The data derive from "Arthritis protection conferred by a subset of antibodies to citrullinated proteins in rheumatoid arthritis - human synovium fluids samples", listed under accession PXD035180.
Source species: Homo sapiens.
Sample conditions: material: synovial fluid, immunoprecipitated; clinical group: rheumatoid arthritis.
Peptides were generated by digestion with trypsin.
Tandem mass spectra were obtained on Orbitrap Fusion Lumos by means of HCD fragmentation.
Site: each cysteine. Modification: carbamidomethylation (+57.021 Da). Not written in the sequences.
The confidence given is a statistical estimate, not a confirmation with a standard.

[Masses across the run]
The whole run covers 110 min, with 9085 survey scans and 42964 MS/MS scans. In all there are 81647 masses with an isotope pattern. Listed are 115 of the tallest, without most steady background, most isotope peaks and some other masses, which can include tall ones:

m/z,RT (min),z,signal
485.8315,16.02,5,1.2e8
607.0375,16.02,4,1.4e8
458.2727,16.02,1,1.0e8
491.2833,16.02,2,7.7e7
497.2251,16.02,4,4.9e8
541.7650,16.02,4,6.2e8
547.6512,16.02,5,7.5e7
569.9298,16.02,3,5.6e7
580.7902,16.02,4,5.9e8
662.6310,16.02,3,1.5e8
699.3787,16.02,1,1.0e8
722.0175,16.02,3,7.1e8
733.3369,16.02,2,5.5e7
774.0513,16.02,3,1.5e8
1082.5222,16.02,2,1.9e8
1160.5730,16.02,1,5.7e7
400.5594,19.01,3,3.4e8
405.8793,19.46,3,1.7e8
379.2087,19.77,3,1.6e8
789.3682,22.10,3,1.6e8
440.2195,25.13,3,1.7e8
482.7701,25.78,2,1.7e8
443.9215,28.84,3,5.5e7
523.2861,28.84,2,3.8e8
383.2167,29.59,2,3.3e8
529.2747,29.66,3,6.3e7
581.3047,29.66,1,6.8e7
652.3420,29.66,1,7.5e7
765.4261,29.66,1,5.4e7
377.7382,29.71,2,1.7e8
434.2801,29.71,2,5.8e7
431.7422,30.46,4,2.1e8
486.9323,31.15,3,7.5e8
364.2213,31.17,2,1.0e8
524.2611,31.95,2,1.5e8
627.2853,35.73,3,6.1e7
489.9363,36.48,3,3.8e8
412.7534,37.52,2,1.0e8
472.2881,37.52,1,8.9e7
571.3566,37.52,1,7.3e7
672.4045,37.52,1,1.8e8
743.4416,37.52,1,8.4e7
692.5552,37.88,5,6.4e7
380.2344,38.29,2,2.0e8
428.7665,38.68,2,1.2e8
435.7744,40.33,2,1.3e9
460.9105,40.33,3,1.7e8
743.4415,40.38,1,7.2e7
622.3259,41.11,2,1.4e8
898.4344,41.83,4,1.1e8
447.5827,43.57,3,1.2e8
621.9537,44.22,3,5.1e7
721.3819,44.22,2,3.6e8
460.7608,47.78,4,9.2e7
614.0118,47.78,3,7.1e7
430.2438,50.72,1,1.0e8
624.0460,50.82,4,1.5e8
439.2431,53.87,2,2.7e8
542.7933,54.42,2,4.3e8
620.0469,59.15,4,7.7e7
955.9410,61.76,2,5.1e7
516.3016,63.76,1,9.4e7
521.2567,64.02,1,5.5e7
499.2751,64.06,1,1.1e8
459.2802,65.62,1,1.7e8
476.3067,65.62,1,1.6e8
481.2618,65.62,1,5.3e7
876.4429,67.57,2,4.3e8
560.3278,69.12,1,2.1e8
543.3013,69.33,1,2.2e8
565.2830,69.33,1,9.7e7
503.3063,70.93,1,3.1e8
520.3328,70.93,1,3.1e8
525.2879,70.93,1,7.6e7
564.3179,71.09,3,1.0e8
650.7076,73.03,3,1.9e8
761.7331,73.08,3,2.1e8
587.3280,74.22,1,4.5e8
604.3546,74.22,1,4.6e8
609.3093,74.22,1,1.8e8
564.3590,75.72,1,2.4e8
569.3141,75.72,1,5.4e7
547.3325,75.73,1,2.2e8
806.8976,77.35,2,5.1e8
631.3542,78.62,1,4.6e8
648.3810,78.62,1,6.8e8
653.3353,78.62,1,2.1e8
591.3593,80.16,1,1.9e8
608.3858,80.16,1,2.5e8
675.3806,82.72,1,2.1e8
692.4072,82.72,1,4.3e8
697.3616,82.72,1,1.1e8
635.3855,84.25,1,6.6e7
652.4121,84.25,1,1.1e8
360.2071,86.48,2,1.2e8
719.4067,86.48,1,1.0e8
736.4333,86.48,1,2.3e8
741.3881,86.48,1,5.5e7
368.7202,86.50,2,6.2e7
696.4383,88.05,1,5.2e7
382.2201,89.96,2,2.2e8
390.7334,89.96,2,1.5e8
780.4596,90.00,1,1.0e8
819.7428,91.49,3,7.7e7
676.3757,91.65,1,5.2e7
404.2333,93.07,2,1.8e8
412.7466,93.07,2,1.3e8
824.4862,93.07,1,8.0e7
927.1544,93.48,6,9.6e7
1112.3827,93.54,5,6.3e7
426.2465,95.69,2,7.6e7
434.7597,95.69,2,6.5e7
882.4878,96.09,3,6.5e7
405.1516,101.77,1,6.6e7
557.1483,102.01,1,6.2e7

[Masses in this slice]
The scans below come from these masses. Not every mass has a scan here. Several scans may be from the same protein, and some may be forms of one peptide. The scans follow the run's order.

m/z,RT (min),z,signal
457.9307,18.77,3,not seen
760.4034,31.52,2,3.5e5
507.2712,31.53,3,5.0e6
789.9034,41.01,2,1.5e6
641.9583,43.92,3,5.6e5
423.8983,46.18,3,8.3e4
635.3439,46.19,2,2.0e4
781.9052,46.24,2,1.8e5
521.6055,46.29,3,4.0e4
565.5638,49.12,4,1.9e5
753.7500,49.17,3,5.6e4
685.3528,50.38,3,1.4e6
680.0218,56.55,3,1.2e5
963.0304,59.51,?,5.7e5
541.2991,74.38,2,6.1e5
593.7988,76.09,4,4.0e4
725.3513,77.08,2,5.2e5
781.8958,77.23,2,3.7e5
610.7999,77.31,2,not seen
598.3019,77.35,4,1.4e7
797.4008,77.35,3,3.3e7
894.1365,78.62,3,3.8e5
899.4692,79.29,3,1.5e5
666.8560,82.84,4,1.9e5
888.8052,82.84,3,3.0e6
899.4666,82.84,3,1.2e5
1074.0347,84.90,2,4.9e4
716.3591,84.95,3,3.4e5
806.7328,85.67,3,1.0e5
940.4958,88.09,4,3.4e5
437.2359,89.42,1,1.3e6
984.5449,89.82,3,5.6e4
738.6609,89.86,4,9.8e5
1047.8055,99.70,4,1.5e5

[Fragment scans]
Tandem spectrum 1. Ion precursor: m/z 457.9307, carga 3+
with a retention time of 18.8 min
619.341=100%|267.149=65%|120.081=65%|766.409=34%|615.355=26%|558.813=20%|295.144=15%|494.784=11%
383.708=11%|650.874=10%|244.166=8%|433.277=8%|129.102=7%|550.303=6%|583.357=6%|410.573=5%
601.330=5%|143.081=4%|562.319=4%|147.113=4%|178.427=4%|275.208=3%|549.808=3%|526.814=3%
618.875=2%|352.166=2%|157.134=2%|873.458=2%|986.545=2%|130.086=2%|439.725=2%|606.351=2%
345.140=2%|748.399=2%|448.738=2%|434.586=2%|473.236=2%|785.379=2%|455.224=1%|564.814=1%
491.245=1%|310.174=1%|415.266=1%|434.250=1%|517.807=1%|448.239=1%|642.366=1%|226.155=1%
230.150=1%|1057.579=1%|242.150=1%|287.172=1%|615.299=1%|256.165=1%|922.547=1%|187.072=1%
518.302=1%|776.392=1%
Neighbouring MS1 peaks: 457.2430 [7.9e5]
Putative peptide: AAIQALRKM[Oxidation]EPK (99%)
Protein: Apolipoprotein B-100 (APOB, P04114)
Annotation:
y1+	147.113
y2+	244.166
y8++	494.784
y9++	558.813
y10++	615.355
y10+++	410.573
y11++	650.874
y11+++	434.250
b2+	143.081
b3+	256.165
b10++	564.814
y1-H2O+	129.102
y1-NH3+	130.086
y2-H2O+	226.155
y9-CH4SO++	526.814
y9-H2O++	549.808
y9-NH3++	550.303
y10-CH4SO++	583.357
y10-H2O++	606.351
y11-CH4SO++	618.875
y11-NH3++	642.366
y11+++ isotope	434.586
Looks chimeric with: FFGEGTKK/2 at m/z 457.24, with y2+ 275.208, b2+ 295.144, b3+ 352.166, y4+ 433.277, y5+ 562.319, y6+ 619.341, y7+ 766.409

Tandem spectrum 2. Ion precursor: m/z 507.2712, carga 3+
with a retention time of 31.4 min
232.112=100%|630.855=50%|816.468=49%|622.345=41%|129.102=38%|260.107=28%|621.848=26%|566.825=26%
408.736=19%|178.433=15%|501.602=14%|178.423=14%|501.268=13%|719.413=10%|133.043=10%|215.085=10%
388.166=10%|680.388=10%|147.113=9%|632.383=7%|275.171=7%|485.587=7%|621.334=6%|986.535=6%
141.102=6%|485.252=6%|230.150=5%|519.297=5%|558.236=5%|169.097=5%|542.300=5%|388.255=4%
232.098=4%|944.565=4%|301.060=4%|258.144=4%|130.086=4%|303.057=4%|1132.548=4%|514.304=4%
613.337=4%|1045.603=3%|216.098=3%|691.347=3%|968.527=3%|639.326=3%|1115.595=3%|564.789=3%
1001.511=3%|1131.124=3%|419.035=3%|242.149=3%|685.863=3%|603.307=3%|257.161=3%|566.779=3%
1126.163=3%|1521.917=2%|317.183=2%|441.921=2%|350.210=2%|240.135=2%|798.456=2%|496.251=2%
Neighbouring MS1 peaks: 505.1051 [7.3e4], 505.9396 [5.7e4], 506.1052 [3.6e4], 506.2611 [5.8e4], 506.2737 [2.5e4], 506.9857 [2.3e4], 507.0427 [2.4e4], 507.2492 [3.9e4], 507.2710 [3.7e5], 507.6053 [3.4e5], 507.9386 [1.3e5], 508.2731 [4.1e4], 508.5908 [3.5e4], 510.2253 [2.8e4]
Putative peptide: CVQSTKPSLMIQK (99%)
Protein: Apolipoprotein B-100 (APOB, P04114)
Annotation:
y1+	147.113
y2+	275.171
y3+	388.255
y4+	519.297
y5+	632.383
y6+	719.413
y7+	816.468
y7++	408.736
y8+	944.565
y9+	1045.603
y10++	566.825
y11++	630.855
y12++	680.388
b2+	260.107
b3+	388.166
b9+	1001.511
b10+	1132.548
b10++	566.779
y1-H2O+	129.102
y1-NH3+	130.086
y2-H2O+	257.161
y2-NH3+	258.144
y7-H2O+	798.456
y9-H2O++	514.304
y11-H2O++	621.848
y11-NH3++	622.345
b5-H2O+	558.236
a1+	133.043
a2+	232.112
prec-H2O+++	501.268
internal QS	216.098
internal TK	230.150
internal IQ	242.149
internal STK	317.183
internal PSLMI	542.300
prec-H2O+++ isotope	501.602

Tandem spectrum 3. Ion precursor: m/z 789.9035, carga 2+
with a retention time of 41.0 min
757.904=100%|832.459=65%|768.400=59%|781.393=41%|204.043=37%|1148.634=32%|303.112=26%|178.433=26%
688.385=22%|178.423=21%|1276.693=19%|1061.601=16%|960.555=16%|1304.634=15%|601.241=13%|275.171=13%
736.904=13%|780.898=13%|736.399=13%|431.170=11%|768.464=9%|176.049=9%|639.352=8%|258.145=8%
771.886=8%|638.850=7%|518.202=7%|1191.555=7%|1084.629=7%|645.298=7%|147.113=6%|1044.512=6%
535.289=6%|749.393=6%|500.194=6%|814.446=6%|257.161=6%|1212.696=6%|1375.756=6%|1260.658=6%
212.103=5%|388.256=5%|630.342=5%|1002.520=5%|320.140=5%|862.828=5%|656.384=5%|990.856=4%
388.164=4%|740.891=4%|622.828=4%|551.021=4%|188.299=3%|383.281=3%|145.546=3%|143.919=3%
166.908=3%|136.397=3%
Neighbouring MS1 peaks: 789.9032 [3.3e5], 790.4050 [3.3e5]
Against scan 2, this peptide measures about 59.00 Da heavier. The peaks in common include that scan's y1+, y2+ and y3+. Shifted by that mass: scan 2's b10+ to 1191.555.
Putative peptide: [Carbamyl]-CVQSTKPSLM[Oxidation]IQK (90%)
Protein: Apolipoprotein B-100 (APOB, P04114)
Annotation:
y1+	147.113
y2+	275.171
y3+	388.256
y4+	535.289
y7+	832.459
y8+	960.555
y9+	1061.601
y10+	1148.634
y11+	1276.693
y11++	638.850
y12+	1375.756
y12++	688.385
b1+	204.043
b2+	303.112
b3+	431.170
b4+	518.202
b9+	1044.512
b10+	1191.555
b11+	1304.634
y2-H2O+	257.161
y2-NH3+	258.145
y7-CH4SO+	768.464
y7-H2O+	814.446
y10-CH4SO+	1084.629
y11-CH4SO+	1212.696
y11-NH3++	630.342
y12-CH4SO++	656.384
b4-H2O+	500.194
b5-H2O+	601.241
a1+	176.049
prec-CH4SO++	757.904
prec-H2O++	780.898
prec-NH3++	781.393
y11++ isotope	639.352

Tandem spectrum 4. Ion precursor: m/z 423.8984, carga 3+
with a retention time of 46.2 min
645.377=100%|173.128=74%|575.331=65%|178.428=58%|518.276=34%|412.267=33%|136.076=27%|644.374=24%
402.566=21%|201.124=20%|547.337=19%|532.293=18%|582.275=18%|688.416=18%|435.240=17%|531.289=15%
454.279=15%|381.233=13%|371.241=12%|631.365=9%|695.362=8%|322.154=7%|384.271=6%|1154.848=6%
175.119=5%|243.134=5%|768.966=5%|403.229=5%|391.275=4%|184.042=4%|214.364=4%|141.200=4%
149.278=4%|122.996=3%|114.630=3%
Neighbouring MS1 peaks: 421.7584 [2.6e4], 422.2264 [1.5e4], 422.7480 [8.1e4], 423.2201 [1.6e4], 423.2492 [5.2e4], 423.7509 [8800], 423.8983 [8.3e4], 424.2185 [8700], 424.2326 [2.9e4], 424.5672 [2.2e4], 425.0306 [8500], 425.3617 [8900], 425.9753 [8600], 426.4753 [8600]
Putative peptide: RLAAYLM[Oxidation]LM[Oxidation]R (99%)
Protein: Apolipoprotein B-100 (APOB, P04114)
Annotation:
y1+	175.119
y2+	322.154
y3+	435.240
y4+	582.275
y5+	695.362
b4+	412.267
b5+	575.331
b6+	688.416
y3-CH4SO+	371.241
y4-CH4SO+	518.276
y5-CH4SO+	631.365
a4+	384.271
a5+	547.337
prec-CH4SO+++	402.566
Y immonium	136.076

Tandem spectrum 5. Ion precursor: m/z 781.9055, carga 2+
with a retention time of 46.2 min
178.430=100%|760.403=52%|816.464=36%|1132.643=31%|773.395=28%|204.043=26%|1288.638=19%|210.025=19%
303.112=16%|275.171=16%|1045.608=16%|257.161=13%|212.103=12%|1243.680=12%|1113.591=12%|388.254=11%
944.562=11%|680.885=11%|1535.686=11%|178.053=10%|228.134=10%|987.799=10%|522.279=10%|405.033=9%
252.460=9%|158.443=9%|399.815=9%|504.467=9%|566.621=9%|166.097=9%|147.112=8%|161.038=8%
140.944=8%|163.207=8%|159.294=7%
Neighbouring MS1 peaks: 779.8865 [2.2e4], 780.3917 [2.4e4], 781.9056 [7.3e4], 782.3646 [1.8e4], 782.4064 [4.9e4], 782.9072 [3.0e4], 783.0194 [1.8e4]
Against scan 3, the neutral mass is about 16.00 Da lighter. Recurring here: that scan's b1+, b2+, y1+, y2+ and y3+. Shifted by that mass: scan 3's b11+ to 1288.638, y7+ to 816.464, y8+ to 944.562, y9+ to 1045.608, y10+ to 1132.643.
Putative peptide: [Carbamyl]-CVQSTKPSLMIQK (90%)
Protein: Apolipoprotein B-100 (APOB, P04114)
Annotation:
y1+	147.112
y2+	275.171
y3+	388.254
y7+	816.464
y8+	944.562
y9+	1045.608
y10+	1132.643
b1+	204.043
b2+	303.112
b11+	1288.638
y2-H2O+	257.161
y11-NH3+	1243.680
prec-NH3++	773.395

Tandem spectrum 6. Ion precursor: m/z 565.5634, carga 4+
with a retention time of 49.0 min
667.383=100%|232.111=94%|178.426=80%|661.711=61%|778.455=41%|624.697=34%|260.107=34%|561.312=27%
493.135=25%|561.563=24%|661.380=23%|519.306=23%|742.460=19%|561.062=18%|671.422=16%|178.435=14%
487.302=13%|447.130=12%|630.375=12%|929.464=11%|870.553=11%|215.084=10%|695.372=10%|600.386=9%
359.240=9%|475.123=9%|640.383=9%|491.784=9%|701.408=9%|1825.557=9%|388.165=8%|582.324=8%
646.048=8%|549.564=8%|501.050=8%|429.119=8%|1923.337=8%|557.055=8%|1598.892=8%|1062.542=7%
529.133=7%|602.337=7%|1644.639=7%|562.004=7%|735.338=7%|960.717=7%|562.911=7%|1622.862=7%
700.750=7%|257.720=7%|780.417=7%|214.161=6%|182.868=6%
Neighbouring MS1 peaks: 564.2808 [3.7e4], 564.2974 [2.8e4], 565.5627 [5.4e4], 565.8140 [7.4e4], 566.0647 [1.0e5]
Against scan 2, the neutral mass is about 739.43 Da heavier. The peaks in common include that scan's b2+ and b3+. Shifted by that mass, divided by the ion's charge: that scan's y7++ to 778.455 (y14++ here).
Putative peptide: CVQSTKPSLM[Oxidation]IQKAAIQALR (99%)
Protein: Apolipoprotein B-100 (APOB, P04114)
Annotation:
y3+	359.240
y4+	487.302
y5+	600.386
y6+	671.422
y7+	742.460
y8+	870.553
y14++	778.455
y14+++	519.306
y15+++	562.004
y17+++	624.697
y18+++	667.383
b2+	260.107
b3+	388.165
a2+	232.111
prec-CH4SO++++	549.564
prec-H2O++++	561.062
prec-NH3++++	561.312
prec-NH3++++ isotope	561.563

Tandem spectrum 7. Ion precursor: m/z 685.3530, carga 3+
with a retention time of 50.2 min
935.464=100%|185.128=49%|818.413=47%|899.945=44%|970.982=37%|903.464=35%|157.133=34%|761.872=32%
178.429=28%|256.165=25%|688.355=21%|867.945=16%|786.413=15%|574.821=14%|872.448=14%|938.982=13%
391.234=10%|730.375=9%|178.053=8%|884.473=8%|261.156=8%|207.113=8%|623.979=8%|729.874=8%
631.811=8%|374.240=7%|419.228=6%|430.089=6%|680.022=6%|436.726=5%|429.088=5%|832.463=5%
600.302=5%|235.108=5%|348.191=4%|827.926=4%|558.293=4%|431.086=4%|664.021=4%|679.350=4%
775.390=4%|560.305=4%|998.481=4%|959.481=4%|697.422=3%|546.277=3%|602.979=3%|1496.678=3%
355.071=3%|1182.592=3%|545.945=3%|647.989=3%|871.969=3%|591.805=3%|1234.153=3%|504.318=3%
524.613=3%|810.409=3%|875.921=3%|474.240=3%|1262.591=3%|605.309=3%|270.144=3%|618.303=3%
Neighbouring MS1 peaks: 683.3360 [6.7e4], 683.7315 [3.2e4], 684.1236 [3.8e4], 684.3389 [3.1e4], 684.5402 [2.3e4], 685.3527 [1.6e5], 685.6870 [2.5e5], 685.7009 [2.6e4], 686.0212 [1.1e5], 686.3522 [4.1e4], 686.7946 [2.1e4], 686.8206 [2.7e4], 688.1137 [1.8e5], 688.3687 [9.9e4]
Putative peptide: LAAYLM[Oxidation]LM[Oxidation]RSPSQADINK (99%)
Protein: Apolipoprotein B-100 (APOB, P04114)
Annotation:
y2+	261.156
y3+	374.240
y5+	560.305
y6+	688.355
y7+	775.390
y8+	872.448
y8++	436.726
y9+	959.481
y10++	558.293
y11++	631.811
y13++	761.872
y14++	818.413
y15++	899.945
y15+++	600.302
y16++	935.464
y16+++	623.979
y17++	970.982
b2+	185.128
b3+	256.165
b4+	419.228
b6+	679.350
b10+	1182.592
b10++	591.805
y13-CH4SO++	729.874
y14-CH4SO++	786.413
y15-CH4SO++	867.945
y16-CH4SO++	903.464
y17-CH4SO++	938.982
a2+	157.133
a4+	391.234
prec-CH4SO+++	664.021
internal AY-CO	207.113
internal AY	235.108
internal AYL	348.191
y13-CH4SO++ isotope	730.375

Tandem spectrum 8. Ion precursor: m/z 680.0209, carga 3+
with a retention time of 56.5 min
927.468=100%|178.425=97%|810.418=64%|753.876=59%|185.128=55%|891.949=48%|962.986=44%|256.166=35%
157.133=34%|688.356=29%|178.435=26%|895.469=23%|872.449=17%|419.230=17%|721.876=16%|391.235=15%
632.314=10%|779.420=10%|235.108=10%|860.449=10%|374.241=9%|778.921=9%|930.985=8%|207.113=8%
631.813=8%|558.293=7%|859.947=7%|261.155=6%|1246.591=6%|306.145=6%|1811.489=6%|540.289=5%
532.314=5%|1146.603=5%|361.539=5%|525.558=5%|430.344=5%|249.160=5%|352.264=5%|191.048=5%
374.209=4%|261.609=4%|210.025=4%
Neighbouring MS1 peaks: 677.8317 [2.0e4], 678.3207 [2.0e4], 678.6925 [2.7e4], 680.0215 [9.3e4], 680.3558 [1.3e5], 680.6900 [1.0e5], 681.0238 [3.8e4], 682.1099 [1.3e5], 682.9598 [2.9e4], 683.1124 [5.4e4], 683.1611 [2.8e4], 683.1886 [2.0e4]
Relative to scan 7, the neutral mass is about 16.00 Da lighter. Shared peaks include that scan's b2+, b3+, b4+, y2+, y3+, y8+, y10++ and y11++. Shifted by that mass, divided by the ion's charge: that scan's y13++ to 753.876, y14++ to 810.418, y15++ to 891.949, y16++ to 927.468, y17++ to 962.986.
Putative peptide: LAAYLMLM[Oxidation]RSPSQADINK (90%); else LAAYLM[Oxidation]LMRSPSQADINK (10%)
Protein: Apolipoprotein B-100 (APOB, P04114)
Annotation, taking the likeliest candidate:
y2+	261.155
y3+	374.241
y8+	872.449
y10++	558.293
y11++	631.813
y13++	753.876
y14++	810.418
y15++	891.949
y16++	927.468
y17++	962.986
b2+	185.128
b3+	256.166
b4+	419.230
b5+	532.314
b9++	540.289
y13-CH4SO++	721.876
y15-CH4SO++	859.947
y16-CH4SO++	895.469
y17-CH4SO++	930.985
a2+	157.133
a4+	391.235
internal AY-CO	207.113
internal AY	235.108
internal AAY	306.145
y11++ isotope	632.314
y15-CH4SO++ isotope	860.449

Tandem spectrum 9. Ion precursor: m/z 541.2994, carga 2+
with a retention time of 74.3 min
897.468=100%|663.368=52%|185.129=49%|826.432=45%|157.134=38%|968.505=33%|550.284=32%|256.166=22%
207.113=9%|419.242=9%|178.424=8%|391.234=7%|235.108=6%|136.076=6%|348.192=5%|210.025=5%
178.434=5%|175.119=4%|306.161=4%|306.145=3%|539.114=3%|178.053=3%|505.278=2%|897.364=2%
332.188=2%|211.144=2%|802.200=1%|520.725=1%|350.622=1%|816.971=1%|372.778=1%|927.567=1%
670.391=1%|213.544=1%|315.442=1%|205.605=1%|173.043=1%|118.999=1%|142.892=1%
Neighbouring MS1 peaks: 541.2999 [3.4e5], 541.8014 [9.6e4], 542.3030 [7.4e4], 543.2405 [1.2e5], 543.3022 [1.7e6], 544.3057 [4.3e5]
Against scan 8, this peptide measures about 956.46 Da lighter. The peaks in common include scan 8's b2+ and b3+. Shifted by that mass, divided by the ion's charge: that scan's y14++ to 332.188 (y5++ here).
Putative peptide: LAAYLMLMR (99%)
Protein: Apolipoprotein B-100 (APOB, P04114)
Annotation:
y1+	175.119
y2+	306.161
y3+	419.242
y4+	550.284
y5+	663.368
y5++	332.188
y6+	826.432
y7+	897.468
y8+	968.505
b2+	185.129
b3+	256.166
a2+	157.134
internal AY-CO	207.113
internal AY	235.108
internal AAY	306.145
internal AYL	348.192
Y immonium	136.076

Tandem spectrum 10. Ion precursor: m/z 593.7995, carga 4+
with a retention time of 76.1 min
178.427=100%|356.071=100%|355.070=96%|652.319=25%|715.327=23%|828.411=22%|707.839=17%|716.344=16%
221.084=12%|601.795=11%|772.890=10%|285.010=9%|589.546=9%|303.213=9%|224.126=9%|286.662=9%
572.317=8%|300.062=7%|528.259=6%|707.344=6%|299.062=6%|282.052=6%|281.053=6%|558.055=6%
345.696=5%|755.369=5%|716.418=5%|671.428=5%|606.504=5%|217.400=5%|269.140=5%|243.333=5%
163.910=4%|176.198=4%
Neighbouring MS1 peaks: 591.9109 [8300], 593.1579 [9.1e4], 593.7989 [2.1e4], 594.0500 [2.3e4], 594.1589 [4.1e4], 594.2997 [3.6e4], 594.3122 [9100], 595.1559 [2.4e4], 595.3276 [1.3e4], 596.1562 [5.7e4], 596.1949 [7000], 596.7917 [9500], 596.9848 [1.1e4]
Putative peptide: DKDQEVLLQTFLD[Dehydrated]DASPGDKR (15%); else DKDQEVLLQTFLDD[Dehydrated]ASPGDKR (15%); else DKDQEVLLQTFLDDAS[Dehydrated]PGDKR (10%)
Protein: Apolipoprotein B-100 (APOB, P04114), if the peptide is right
Annotation, taking the likeliest candidate:
y2+	303.213
y5+	572.317
y5++	286.662
y10++	528.259
y11++	601.795
y12++	652.319
y13++	716.344
y14++	772.890
b6+	715.327
b7+	828.411
y13-H2O++	707.344
y13-NH3++	707.839
prec-NH3++++	589.546

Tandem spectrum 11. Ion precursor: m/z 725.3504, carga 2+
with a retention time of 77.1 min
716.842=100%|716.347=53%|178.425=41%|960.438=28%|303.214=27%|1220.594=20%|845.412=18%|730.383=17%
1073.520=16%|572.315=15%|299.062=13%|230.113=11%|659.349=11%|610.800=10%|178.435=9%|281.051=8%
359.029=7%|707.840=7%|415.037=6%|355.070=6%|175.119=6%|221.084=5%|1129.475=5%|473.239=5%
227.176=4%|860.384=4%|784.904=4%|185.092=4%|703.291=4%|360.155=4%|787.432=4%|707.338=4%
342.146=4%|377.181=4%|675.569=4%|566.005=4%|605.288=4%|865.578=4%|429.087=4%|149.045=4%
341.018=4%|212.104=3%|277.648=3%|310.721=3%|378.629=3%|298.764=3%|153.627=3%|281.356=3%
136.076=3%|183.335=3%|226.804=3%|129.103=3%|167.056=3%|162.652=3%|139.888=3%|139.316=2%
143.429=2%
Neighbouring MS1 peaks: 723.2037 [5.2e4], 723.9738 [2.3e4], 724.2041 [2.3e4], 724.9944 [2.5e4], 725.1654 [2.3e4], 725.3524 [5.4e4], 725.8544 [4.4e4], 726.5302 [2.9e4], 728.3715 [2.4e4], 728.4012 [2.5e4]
Putative peptide: QTFLDDASPGDKR (99%)
Protein: Apolipoprotein B-100 (APOB, P04114)
Annotation:
y1+	175.119
y2+	303.214
y5+	572.315
y6+	659.349
y7+	730.383
y8+	845.412
y9+	960.438
y10+	1073.520
y11+	1220.594
y11++	610.800
b2+	230.113
b3+	377.181
b5+	605.288
b2-H2O+	212.104
b3-NH3+	360.155
b4-NH3+	473.239
b6-NH3+	703.291
b8-H2O+	860.384
b11-H2O+	1129.475
prec-H2O++	716.347
prec-NH3++	716.842
internal SP	185.092

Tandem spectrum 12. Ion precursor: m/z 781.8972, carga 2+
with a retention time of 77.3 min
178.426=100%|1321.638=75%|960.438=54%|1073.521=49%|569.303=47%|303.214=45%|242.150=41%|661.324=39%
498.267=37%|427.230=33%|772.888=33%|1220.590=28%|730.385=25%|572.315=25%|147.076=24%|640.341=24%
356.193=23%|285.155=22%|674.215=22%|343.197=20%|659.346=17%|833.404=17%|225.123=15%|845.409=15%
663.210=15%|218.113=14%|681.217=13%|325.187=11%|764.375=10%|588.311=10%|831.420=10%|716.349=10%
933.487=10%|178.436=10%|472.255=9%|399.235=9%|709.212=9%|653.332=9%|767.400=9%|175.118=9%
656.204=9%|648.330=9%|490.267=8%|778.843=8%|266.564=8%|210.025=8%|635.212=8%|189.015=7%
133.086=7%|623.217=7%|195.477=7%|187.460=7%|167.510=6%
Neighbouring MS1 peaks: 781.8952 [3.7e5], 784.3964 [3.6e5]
Against scan 11, the neutral mass is about 113.09 Da heavier. Shared peaks include scan 11's y2+, y5+, y6+, y7+, y8+, y9+, y10+ and y11+. Shifted by that mass: that scan's b2+ to 343.197 (b3+ here), b3+ to 490.267 (b4+ here).
Putative peptide: LQTFLDDASPGDKR (99%)
Protein: Apolipoprotein B-100 (APOB, P04114)
Annotation:
y1+	175.118
y2+	303.214
y5+	572.315
y6+	659.346
y7+	730.385
y8+	845.409
y9+	960.438
y10+	1073.521
y11+	1220.590
y12+	1321.638
y12++	661.324
b2+	242.150
b3+	343.197
b4+	490.267
b7+	833.404
y13-H2O++	716.349
b2-NH3+	225.123
b3-H2O+	325.187
b4-H2O+	472.255
prec-H2O++	772.888

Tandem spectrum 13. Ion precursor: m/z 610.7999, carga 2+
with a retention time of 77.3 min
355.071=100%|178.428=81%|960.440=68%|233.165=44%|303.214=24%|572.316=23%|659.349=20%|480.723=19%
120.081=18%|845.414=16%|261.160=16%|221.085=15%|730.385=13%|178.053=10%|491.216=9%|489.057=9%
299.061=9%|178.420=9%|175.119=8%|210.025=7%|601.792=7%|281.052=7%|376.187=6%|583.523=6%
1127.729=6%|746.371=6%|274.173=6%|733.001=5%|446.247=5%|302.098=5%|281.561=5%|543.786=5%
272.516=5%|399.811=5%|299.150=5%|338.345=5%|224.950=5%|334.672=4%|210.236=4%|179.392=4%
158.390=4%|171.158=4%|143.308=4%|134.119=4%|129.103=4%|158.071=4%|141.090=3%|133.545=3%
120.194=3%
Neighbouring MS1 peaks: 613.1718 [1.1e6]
Relative to scan 11, this peptide measures about 229.10 Da lighter. Shared peaks include scan 11's y1+, y2+, y5+, y6+, y7+, y8+ and y9+. Shifted by that mass: scan 11's b5+ to 376.187 (b3+ here).
Putative peptide: FLDDASPGDKR (99%)
Protein: Apolipoprotein B-100 (APOB, P04114)
Annotation:
y1+	175.119
y2+	303.214
y5+	572.316
y6+	659.349
y7+	730.385
y8+	845.414
y9+	960.440
y9++	480.723
b2+	261.160
b3+	376.187
b4+	491.216
a2+	233.165
prec-H2O++	601.792
internal DDA	302.098
F immonium	120.081

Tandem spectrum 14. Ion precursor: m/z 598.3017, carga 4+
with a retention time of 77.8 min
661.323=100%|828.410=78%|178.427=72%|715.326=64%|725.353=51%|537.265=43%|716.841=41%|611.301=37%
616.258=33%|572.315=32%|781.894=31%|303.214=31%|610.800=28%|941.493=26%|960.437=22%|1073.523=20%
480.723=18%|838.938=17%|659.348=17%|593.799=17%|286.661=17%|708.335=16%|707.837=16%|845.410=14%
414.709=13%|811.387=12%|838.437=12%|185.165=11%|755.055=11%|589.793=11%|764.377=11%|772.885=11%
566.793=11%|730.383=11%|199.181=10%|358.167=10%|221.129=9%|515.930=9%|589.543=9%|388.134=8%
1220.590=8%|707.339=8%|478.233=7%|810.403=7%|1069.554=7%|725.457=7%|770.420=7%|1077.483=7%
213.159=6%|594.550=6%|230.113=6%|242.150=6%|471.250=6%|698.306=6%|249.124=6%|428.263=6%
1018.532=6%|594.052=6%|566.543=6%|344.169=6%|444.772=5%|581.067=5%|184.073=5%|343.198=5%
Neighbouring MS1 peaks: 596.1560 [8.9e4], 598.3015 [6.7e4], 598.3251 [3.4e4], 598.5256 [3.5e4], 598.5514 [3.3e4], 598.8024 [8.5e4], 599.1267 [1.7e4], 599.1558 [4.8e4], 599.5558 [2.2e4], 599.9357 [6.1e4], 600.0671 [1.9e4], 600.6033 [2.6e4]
Compared with scan 12, this peptide measures about 827.40 Da heavier. Recurring here: that scan's y5+, y6+, y7+, y8+, y9+, y10+, y11+ and y12++. Moved by the same mass: scan 12's b2+ to 1069.554 (b9+ here).
Putative peptide: DKDQEVLLQTFLDDASPGDKR (99%)
Protein: Apolipoprotein B-100 (APOB, P04114)
Annotation:
y2+	303.214
y5+	572.315
y5++	286.661
y6+	659.348
y7+	730.383
y8+	845.410
y9+	960.437
y9++	480.723
y10+	1073.523
y10++	537.265
y11+	1220.590
y11++	610.800
y12++	661.323
y13++	725.353
y14++	781.894
y15++	838.437
b5+	616.258
b6+	715.326
b6++	358.167
b7+	828.410
b7++	414.709
b8+	941.493
b8++	471.250
b9+	1069.554
y13-NH3++	716.841
y14-H2O++	772.885
b6-NH3+	698.306
b7-H2O+	810.403
b7-NH3+	811.387
prec-H2O++++	593.799
internal VL-CO	185.165
internal VL	213.159
internal TF-CO	221.129
internal QT	230.113
internal LQ	242.150
internal TF	249.124
internal LQT	343.198
prec-H2O++++ isotope	594.052
y11++ isotope	611.301
y15++ isotope	838.938

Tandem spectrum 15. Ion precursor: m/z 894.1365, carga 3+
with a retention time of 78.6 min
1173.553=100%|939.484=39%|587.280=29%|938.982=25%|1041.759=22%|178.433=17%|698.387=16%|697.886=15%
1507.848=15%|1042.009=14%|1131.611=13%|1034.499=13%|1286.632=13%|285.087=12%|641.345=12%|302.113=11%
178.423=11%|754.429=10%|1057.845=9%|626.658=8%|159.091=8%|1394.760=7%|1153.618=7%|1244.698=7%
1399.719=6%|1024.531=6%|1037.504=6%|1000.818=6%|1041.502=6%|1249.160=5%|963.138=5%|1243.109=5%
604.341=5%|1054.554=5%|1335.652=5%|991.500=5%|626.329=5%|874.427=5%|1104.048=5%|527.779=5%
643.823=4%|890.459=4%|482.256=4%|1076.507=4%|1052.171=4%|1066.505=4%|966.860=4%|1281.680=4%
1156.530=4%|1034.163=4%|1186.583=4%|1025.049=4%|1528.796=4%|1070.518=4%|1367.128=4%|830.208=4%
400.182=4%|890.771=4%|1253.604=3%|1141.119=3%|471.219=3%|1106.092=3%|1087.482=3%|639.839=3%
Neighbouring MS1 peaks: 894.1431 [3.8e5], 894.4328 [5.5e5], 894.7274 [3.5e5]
Putative peptide: SPSQADINKIVQILPW[Oxidation]EQNEQVK (40%)
Protein: Apolipoprotein B-100 (APOB, P04114), if the peptide is right
Annotation:
y7+	874.427
y8+	1076.507
y9+	1173.553
y9++	587.280
y10+	1286.632
y10++	643.823
y11+	1399.719
y19++	1141.119
b4+	400.182
b5+	471.219
b10+	1054.554
b10++	527.779
b11+	1153.618
b12+	1281.680
b12++	641.345
b13+	1394.760
b13++	697.886
b14+	1507.848
b14++	754.429
y9-NH3+	1156.530
W immonium	159.091
b13++ isotope	698.387

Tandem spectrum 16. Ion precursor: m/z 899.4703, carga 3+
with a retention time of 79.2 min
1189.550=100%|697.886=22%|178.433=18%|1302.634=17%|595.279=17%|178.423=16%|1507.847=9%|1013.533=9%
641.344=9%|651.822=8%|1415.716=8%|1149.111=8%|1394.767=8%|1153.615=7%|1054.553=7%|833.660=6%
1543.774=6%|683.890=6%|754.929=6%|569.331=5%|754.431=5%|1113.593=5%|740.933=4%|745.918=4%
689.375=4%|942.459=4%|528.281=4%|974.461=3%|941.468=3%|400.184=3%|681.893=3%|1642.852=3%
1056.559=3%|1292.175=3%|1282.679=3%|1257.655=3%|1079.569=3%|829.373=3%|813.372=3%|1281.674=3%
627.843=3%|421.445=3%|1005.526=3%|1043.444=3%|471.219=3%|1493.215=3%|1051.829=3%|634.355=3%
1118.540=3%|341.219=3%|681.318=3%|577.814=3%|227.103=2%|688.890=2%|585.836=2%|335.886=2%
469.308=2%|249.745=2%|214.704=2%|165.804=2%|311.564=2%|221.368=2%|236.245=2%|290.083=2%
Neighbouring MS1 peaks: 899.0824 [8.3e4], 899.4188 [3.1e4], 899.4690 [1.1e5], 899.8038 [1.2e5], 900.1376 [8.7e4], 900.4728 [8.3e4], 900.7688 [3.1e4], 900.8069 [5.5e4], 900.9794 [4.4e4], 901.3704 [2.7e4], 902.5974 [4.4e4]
Putative peptide: SPSQADINKIVQILPW[Dioxidation]EQNEQVK (35%)
Protein: Apolipoprotein B-100 (APOB, P04114), if the peptide is right
Annotation:
y9+	1189.550
y9++	595.279
y10+	1302.634
y10++	651.822
y11+	1415.716
y12+	1543.774
y13+	1642.852
y18++	1113.593
y19++	1149.111
b4+	400.184
b5+	471.219
b8+	813.372
b9+	941.468
b10+	1054.553
b11+	1153.615
b12+	1281.674
b12++	641.344
b13+	1394.767
b13++	697.886
b14+	1507.847
b14++	754.431
b7-H2O+	681.318
b13-NH3++	689.375
b14-NH3++	745.918
internal IVQ	341.219
b14++ isotope	754.929
b12+ isotope	1282.679

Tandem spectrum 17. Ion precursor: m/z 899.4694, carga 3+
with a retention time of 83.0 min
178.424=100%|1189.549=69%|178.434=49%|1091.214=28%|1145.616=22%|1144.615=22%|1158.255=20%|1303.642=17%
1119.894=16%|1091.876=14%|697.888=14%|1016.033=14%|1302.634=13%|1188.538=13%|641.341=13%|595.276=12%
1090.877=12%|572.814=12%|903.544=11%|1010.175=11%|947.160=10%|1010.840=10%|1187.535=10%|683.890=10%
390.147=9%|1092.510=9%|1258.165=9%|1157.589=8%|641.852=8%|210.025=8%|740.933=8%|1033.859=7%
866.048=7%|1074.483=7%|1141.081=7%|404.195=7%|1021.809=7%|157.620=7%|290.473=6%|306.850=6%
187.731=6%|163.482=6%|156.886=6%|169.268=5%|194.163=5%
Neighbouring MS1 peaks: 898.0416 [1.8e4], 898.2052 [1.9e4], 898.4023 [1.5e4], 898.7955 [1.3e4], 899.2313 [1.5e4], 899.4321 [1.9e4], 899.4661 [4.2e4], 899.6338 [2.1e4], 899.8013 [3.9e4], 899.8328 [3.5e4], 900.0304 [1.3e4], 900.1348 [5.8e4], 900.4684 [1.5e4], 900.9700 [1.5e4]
Putative peptide: SPSQADINKIVQILPW[Dioxidation]EQNEQVK (25%)
Protein: Apolipoprotein B-100 (APOB, P04114), if the peptide is right
Annotation:
y8+	1092.510
y9+	1189.549
y9++	595.276
y10+	1302.634
b12++	641.341
b13++	697.888
y8-H2O+	1074.483
y10+ isotope	1303.642

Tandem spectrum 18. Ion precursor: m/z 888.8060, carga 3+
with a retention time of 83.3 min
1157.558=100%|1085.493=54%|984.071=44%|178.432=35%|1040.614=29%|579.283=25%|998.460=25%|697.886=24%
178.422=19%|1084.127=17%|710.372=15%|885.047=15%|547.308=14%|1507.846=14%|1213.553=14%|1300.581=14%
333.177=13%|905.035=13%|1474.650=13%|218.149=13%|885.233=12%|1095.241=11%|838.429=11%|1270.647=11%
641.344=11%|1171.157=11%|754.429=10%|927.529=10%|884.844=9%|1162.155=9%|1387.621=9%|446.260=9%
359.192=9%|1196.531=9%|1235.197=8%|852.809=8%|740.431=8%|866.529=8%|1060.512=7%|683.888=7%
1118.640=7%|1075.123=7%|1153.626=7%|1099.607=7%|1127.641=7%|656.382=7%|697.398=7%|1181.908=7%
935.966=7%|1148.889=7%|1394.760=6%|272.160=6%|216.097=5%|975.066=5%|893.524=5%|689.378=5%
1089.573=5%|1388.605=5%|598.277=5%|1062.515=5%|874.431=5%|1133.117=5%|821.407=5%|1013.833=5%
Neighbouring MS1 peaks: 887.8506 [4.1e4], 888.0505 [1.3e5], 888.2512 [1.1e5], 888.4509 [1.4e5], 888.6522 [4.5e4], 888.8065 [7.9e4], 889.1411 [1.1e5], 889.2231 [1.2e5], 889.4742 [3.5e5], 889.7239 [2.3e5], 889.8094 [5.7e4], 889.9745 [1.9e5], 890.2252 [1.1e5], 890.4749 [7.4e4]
Putative peptide: SPSQADINKIVQILPWEQNEQVK (90%)
Protein: Apolipoprotein B-100 (APOB, P04114)
Annotation:
y7+	874.431
y8+	1060.512
y9+	1157.558
y9++	579.283
y10+	1270.647
y19++	1133.117
b11+	1153.626
b12++	641.344
b13+	1394.760
b13++	697.886
b14+	1507.846
b14++	754.429
b13-NH3++	689.378
Looks chimeric with: TGISPLALIKGM[Oxidation]TRPLSTLISSSQSCQYTLDAK/4 at m/z 889.22, with y2+ 218.149, b3+ 272.160, y3+ 333.177, b4+ 359.192, y4+ 446.260, y5+ 547.308, y6+ 710.372, y7+ 838.429, y8+ 998.460, y9+ 1085.493, y10+ 1213.553, y11+ 1300.581, y12+ 1387.621, y13+ 1474.650

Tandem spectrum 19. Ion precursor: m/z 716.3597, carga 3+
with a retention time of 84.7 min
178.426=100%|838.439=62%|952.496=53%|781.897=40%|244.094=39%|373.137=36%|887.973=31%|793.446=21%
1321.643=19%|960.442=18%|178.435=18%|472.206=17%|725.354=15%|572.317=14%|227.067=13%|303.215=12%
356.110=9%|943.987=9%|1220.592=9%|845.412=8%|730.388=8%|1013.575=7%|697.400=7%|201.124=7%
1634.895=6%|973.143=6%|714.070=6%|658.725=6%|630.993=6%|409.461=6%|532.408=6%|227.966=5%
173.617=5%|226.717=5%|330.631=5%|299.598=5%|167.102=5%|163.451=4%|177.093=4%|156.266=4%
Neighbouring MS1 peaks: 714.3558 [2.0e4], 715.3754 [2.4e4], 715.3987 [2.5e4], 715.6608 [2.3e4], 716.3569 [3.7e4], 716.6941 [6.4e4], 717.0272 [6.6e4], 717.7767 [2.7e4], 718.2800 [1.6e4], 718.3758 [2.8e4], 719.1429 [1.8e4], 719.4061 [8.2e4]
Relative to scan 14, the neutral mass is about 243.12 Da lighter. The peaks in common include that scan's y5+, y7+, y8+, y9+, y11+, y13++, y14++ and y15++. Moved by the same mass: scan 14's b5+ to 373.137 (b3+ here), b6+ to 472.206 (b4+ here).
Putative peptide: DQEVLLQTFLDDASPGDKR (99%)
Protein: Apolipoprotein B-100 (APOB, P04114)
Annotation:
y2+	303.215
y5+	572.317
y7+	730.388
y8+	845.412
y9+	960.442
y11+	1220.592
y12+	1321.643
y13++	725.354
y14++	781.897
y15++	838.439
y16++	887.973
y17++	952.496
b2+	244.094
b3+	373.137
b4+	472.206
y17-NH3++	943.987
b2-NH3+	227.067
b3-NH3+	356.110

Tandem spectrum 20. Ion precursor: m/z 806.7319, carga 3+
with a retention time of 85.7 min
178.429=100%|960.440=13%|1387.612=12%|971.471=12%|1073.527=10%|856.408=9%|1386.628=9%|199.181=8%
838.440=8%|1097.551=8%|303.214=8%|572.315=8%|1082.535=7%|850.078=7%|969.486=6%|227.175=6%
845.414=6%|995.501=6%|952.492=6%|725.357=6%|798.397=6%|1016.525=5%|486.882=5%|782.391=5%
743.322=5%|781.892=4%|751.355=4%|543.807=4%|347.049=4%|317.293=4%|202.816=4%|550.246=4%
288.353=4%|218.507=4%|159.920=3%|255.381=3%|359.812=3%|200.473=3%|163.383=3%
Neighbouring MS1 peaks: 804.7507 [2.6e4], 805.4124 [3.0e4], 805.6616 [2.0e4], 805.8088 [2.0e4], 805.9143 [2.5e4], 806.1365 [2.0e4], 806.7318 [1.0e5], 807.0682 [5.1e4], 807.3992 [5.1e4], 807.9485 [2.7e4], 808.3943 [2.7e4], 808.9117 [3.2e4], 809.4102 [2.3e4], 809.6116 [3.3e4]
Relative to scan 14, the neutral mass is about 28.00 Da heavier. The peaks in common include that scan's y2+, y5+, y8+, y9+, y10+, y13++, y14++ and y15++. Moved by the same mass: scan 14's b6+ to 743.322, b7+ to 856.408, b8+ to 969.486, b9+ to 1097.551.
Putative peptide: [Formyl]-DKDQEVLLQTFLDDASPGDKR (60%); else DK[Formyl]DQEVLLQTFLDDASPGDKR (20%)
Protein: Apolipoprotein B-100 (APOB, P04114), if the peptide is right
Annotation, taking the likeliest candidate:
y2+	303.214
y5+	572.315
y8+	845.414
y9+	960.440
y10+	1073.527
y13++	725.357
y14++	781.892
y15++	838.440
y17++	952.492
y18++	1016.525
b6+	743.322
b7+	856.408
b8+	969.486
b9+	1097.551
y14++ isotope	782.391

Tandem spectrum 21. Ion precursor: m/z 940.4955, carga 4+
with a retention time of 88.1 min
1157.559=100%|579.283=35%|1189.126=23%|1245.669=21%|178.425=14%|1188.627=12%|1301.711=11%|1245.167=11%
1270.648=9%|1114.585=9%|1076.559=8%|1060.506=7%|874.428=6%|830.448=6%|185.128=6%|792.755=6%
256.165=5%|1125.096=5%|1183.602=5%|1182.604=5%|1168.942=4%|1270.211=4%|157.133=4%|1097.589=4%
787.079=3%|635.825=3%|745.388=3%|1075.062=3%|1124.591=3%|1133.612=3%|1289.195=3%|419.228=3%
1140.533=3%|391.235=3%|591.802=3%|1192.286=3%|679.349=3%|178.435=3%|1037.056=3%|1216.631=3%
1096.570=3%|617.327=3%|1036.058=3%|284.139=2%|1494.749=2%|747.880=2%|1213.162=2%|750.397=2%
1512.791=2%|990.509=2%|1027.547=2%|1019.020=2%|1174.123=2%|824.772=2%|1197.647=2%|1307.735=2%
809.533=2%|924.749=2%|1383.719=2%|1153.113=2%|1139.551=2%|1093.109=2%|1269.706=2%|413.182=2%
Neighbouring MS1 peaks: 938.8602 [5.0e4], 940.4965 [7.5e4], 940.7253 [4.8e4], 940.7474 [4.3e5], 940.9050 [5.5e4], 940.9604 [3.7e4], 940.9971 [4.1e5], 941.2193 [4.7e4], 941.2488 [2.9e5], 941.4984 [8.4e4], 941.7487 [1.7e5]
Relative to scan 7, the neutral mass is about 1704.92 Da heavier. Shared peaks include scan 7's b2+, b3+, b4+, b6+, b10+ and b10++. Moved by the same mass, divided by the ion's charge: that scan's y8++ to 1289.195 (y22++ here), y16+++ to 1192.286 (y30+++ here).
Putative peptide: LAAYLM[Oxidation]LM[Oxidation]RSPSQADINKIVQILPWEQNEQVK (99%)
Protein: Apolipoprotein B-100 (APOB, P04114)
Annotation:
y5+	617.327
y6+	745.388
y7+	874.428
y8+	1060.506
y9+	1157.559
y9++	579.283
y10+	1270.648
y10++	635.825
y11+	1383.719
y18++	1097.589
y22++	1289.195
y26+++	1027.547
y27+++	1076.559
y30+++	1192.286
b2+	185.128
b3+	256.165
b4+	419.228
b6+	679.349
b10+	1182.604
b10++	591.802
b13+	1494.749
b13++	747.880
b19++	1075.062
b20++	1124.591
b21++	1188.627
b21+++	792.755
b22++	1245.167
b22+++	830.448
b23++	1301.711
y9-H2O+	1139.551
y9-NH3+	1140.533
a2+	157.133
a4+	391.235
internal PW	284.139
internal PWE	413.182
b20++ isotope	1125.096
b10+ isotope	1183.602
b21++ isotope	1189.126
b22++ isotope	1245.669

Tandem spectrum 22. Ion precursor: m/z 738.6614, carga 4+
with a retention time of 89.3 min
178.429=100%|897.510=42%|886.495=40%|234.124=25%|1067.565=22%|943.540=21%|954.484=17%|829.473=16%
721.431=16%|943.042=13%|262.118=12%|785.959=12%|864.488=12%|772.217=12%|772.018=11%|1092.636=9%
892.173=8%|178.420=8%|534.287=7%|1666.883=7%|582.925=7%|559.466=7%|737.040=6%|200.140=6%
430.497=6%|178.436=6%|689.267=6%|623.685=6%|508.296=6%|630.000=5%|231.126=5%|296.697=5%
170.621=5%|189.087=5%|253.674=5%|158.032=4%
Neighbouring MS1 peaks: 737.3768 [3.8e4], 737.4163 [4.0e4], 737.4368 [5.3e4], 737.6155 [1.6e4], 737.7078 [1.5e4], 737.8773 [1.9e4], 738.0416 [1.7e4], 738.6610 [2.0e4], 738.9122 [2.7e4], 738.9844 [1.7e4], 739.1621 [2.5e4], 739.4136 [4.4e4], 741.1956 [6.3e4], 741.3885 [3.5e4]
Putative peptide: NFVASHIANILNSEELDIQDLKKLVK (90%)
Protein: Apolipoprotein B-100 (APOB, P04114)
Annotation:
y12++	721.431
y13++	785.959
y14++	829.473
y15++	886.495
y16++	943.042
y23+++	864.488
y24+++	897.510
b2+	262.118
b9+	954.484
b10+	1067.565
b10++	534.287
a2+	234.124
y16++ isotope	943.540

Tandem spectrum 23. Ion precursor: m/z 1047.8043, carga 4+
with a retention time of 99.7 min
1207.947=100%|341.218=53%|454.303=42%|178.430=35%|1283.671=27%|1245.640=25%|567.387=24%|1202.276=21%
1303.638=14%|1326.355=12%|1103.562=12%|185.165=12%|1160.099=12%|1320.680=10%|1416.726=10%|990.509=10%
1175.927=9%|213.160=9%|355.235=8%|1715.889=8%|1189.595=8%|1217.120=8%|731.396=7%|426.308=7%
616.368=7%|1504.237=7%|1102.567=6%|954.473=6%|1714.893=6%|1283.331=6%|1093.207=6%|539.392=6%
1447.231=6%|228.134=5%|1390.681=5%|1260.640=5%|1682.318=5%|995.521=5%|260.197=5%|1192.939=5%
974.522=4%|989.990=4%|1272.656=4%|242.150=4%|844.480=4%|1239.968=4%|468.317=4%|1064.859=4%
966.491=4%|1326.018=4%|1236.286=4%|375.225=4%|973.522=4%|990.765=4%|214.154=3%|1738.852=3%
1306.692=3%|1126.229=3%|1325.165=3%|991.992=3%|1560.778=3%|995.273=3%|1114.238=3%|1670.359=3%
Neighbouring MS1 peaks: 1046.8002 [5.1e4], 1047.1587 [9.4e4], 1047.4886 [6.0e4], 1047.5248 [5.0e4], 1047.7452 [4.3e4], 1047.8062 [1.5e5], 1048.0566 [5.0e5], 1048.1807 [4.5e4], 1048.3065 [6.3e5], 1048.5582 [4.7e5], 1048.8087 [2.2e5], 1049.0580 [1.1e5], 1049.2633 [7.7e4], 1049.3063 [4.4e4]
Putative peptide: IVQILPWEQNEQVKNFVASHIANILNSEELDIQDLK (90%)
Protein: Apolipoprotein B-100 (APOB, P04114)
Annotation:
y2+	260.197
y3+	375.225
y5+	616.368
y6+	731.396
y7+	844.480
y8+	973.522
y9+	1102.567
y10+	1189.595
y11+	1303.638
y12+	1416.726
y15+	1714.893
y31+++	1207.947
y32+++	1245.640
y33+++	1283.331
y34+++	1326.018
b2+	213.160
b3+	341.218
b4+	454.303
b5+	567.387
a2+	185.165
a4+	426.308
a5+	539.392
internal QI-CO	214.154
internal VQ	228.134
internal QI	242.150
internal QIL	355.235
y8+ isotope	974.522
y34+++ isotope	1326.355
y15+ isotope	1715.889

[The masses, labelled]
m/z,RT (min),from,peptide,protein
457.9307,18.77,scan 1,AAIQALRKM[Oxidation]EPK,APOB
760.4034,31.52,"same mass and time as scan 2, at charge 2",CVQSTKPSLMIQK,APOB
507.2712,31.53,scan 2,CVQSTKPSLMIQK,APOB
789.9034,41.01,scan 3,[Carbamyl]-CVQSTKPSLM[Oxidation]IQK,APOB
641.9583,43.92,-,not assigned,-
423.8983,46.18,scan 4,RLAAYLM[Oxidation]LM[Oxidation]R,APOB
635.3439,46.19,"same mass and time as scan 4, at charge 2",RLAAYLM[Oxidation]LM[Oxidation]R,APOB
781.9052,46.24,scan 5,[Carbamyl]-CVQSTKPSLMIQK,APOB
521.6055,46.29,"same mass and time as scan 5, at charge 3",[Carbamyl]-CVQSTKPSLMIQK,APOB
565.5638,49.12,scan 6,CVQSTKPSLM[Oxidation]IQKAAIQALR,APOB
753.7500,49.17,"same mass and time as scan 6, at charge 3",CVQSTKPSLM[Oxidation]IQKAAIQALR,APOB
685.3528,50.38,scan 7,LAAYLM[Oxidation]LM[Oxidation]RSPSQADINK,APOB
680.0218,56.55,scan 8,LAAYLMLM[Oxidation]RSPSQADINK (site uncertain),APOB
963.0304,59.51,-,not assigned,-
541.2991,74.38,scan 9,LAAYLMLMR,APOB
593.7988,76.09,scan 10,DKDQEVLLQTFLD[Dehydrated]DASPGDKR (only a guess),"APOB, if the peptide is right"
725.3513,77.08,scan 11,QTFLDDASPGDKR,APOB
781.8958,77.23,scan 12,LQTFLDDASPGDKR,APOB
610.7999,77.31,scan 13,FLDDASPGDKR,APOB
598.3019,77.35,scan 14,DKDQEVLLQTFLDDASPGDKR,APOB
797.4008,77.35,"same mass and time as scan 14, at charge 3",DKDQEVLLQTFLDDASPGDKR,APOB
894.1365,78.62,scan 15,SPSQADINKIVQILPW[Oxidation]EQNEQVK (only a guess),"APOB, if the peptide is right"
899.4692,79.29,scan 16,SPSQADINKIVQILPW[Dioxidation]EQNEQVK (only a guess),"APOB, if the peptide is right"
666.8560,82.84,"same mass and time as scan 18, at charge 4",SPSQADINKIVQILPWEQNEQVK,APOB
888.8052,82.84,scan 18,SPSQADINKIVQILPWEQNEQVK,APOB
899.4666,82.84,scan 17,SPSQADINKIVQILPW[Dioxidation]EQNEQVK (only a guess),"APOB, if the peptide is right"
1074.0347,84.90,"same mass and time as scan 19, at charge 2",DQEVLLQTFLDDASPGDKR,APOB
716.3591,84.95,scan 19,DQEVLLQTFLDDASPGDKR,APOB
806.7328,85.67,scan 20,[Formyl]-DKDQEVLLQTFLDDASPGDKR (uncertain),"APOB, if the peptide is right"
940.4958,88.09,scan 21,LAAYLM[Oxidation]LM[Oxidation]RSPSQADINKIVQILPWEQNEQVK,APOB
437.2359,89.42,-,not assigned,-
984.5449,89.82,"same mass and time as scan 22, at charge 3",NFVASHIANILNSEELDIQDLKKLVK,APOB
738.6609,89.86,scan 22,NFVASHIANILNSEELDIQDLKKLVK,APOB
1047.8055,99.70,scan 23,IVQILPWEQNEQVKNFVASHIANILNSEELDIQDLK,APOB

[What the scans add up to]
- Scans 1, 2, 3, 4, 5, 6, 7, 8, 9, 11, 12, 13, 14, 18, 19, 21, 22 and 23: 15 peptides of Apolipoprotein B-100 (APOB, P04114). These scans cover residues 513-616 of its 4563 residues. Scans 10, 15, 16, 17 and 20 may belong here too.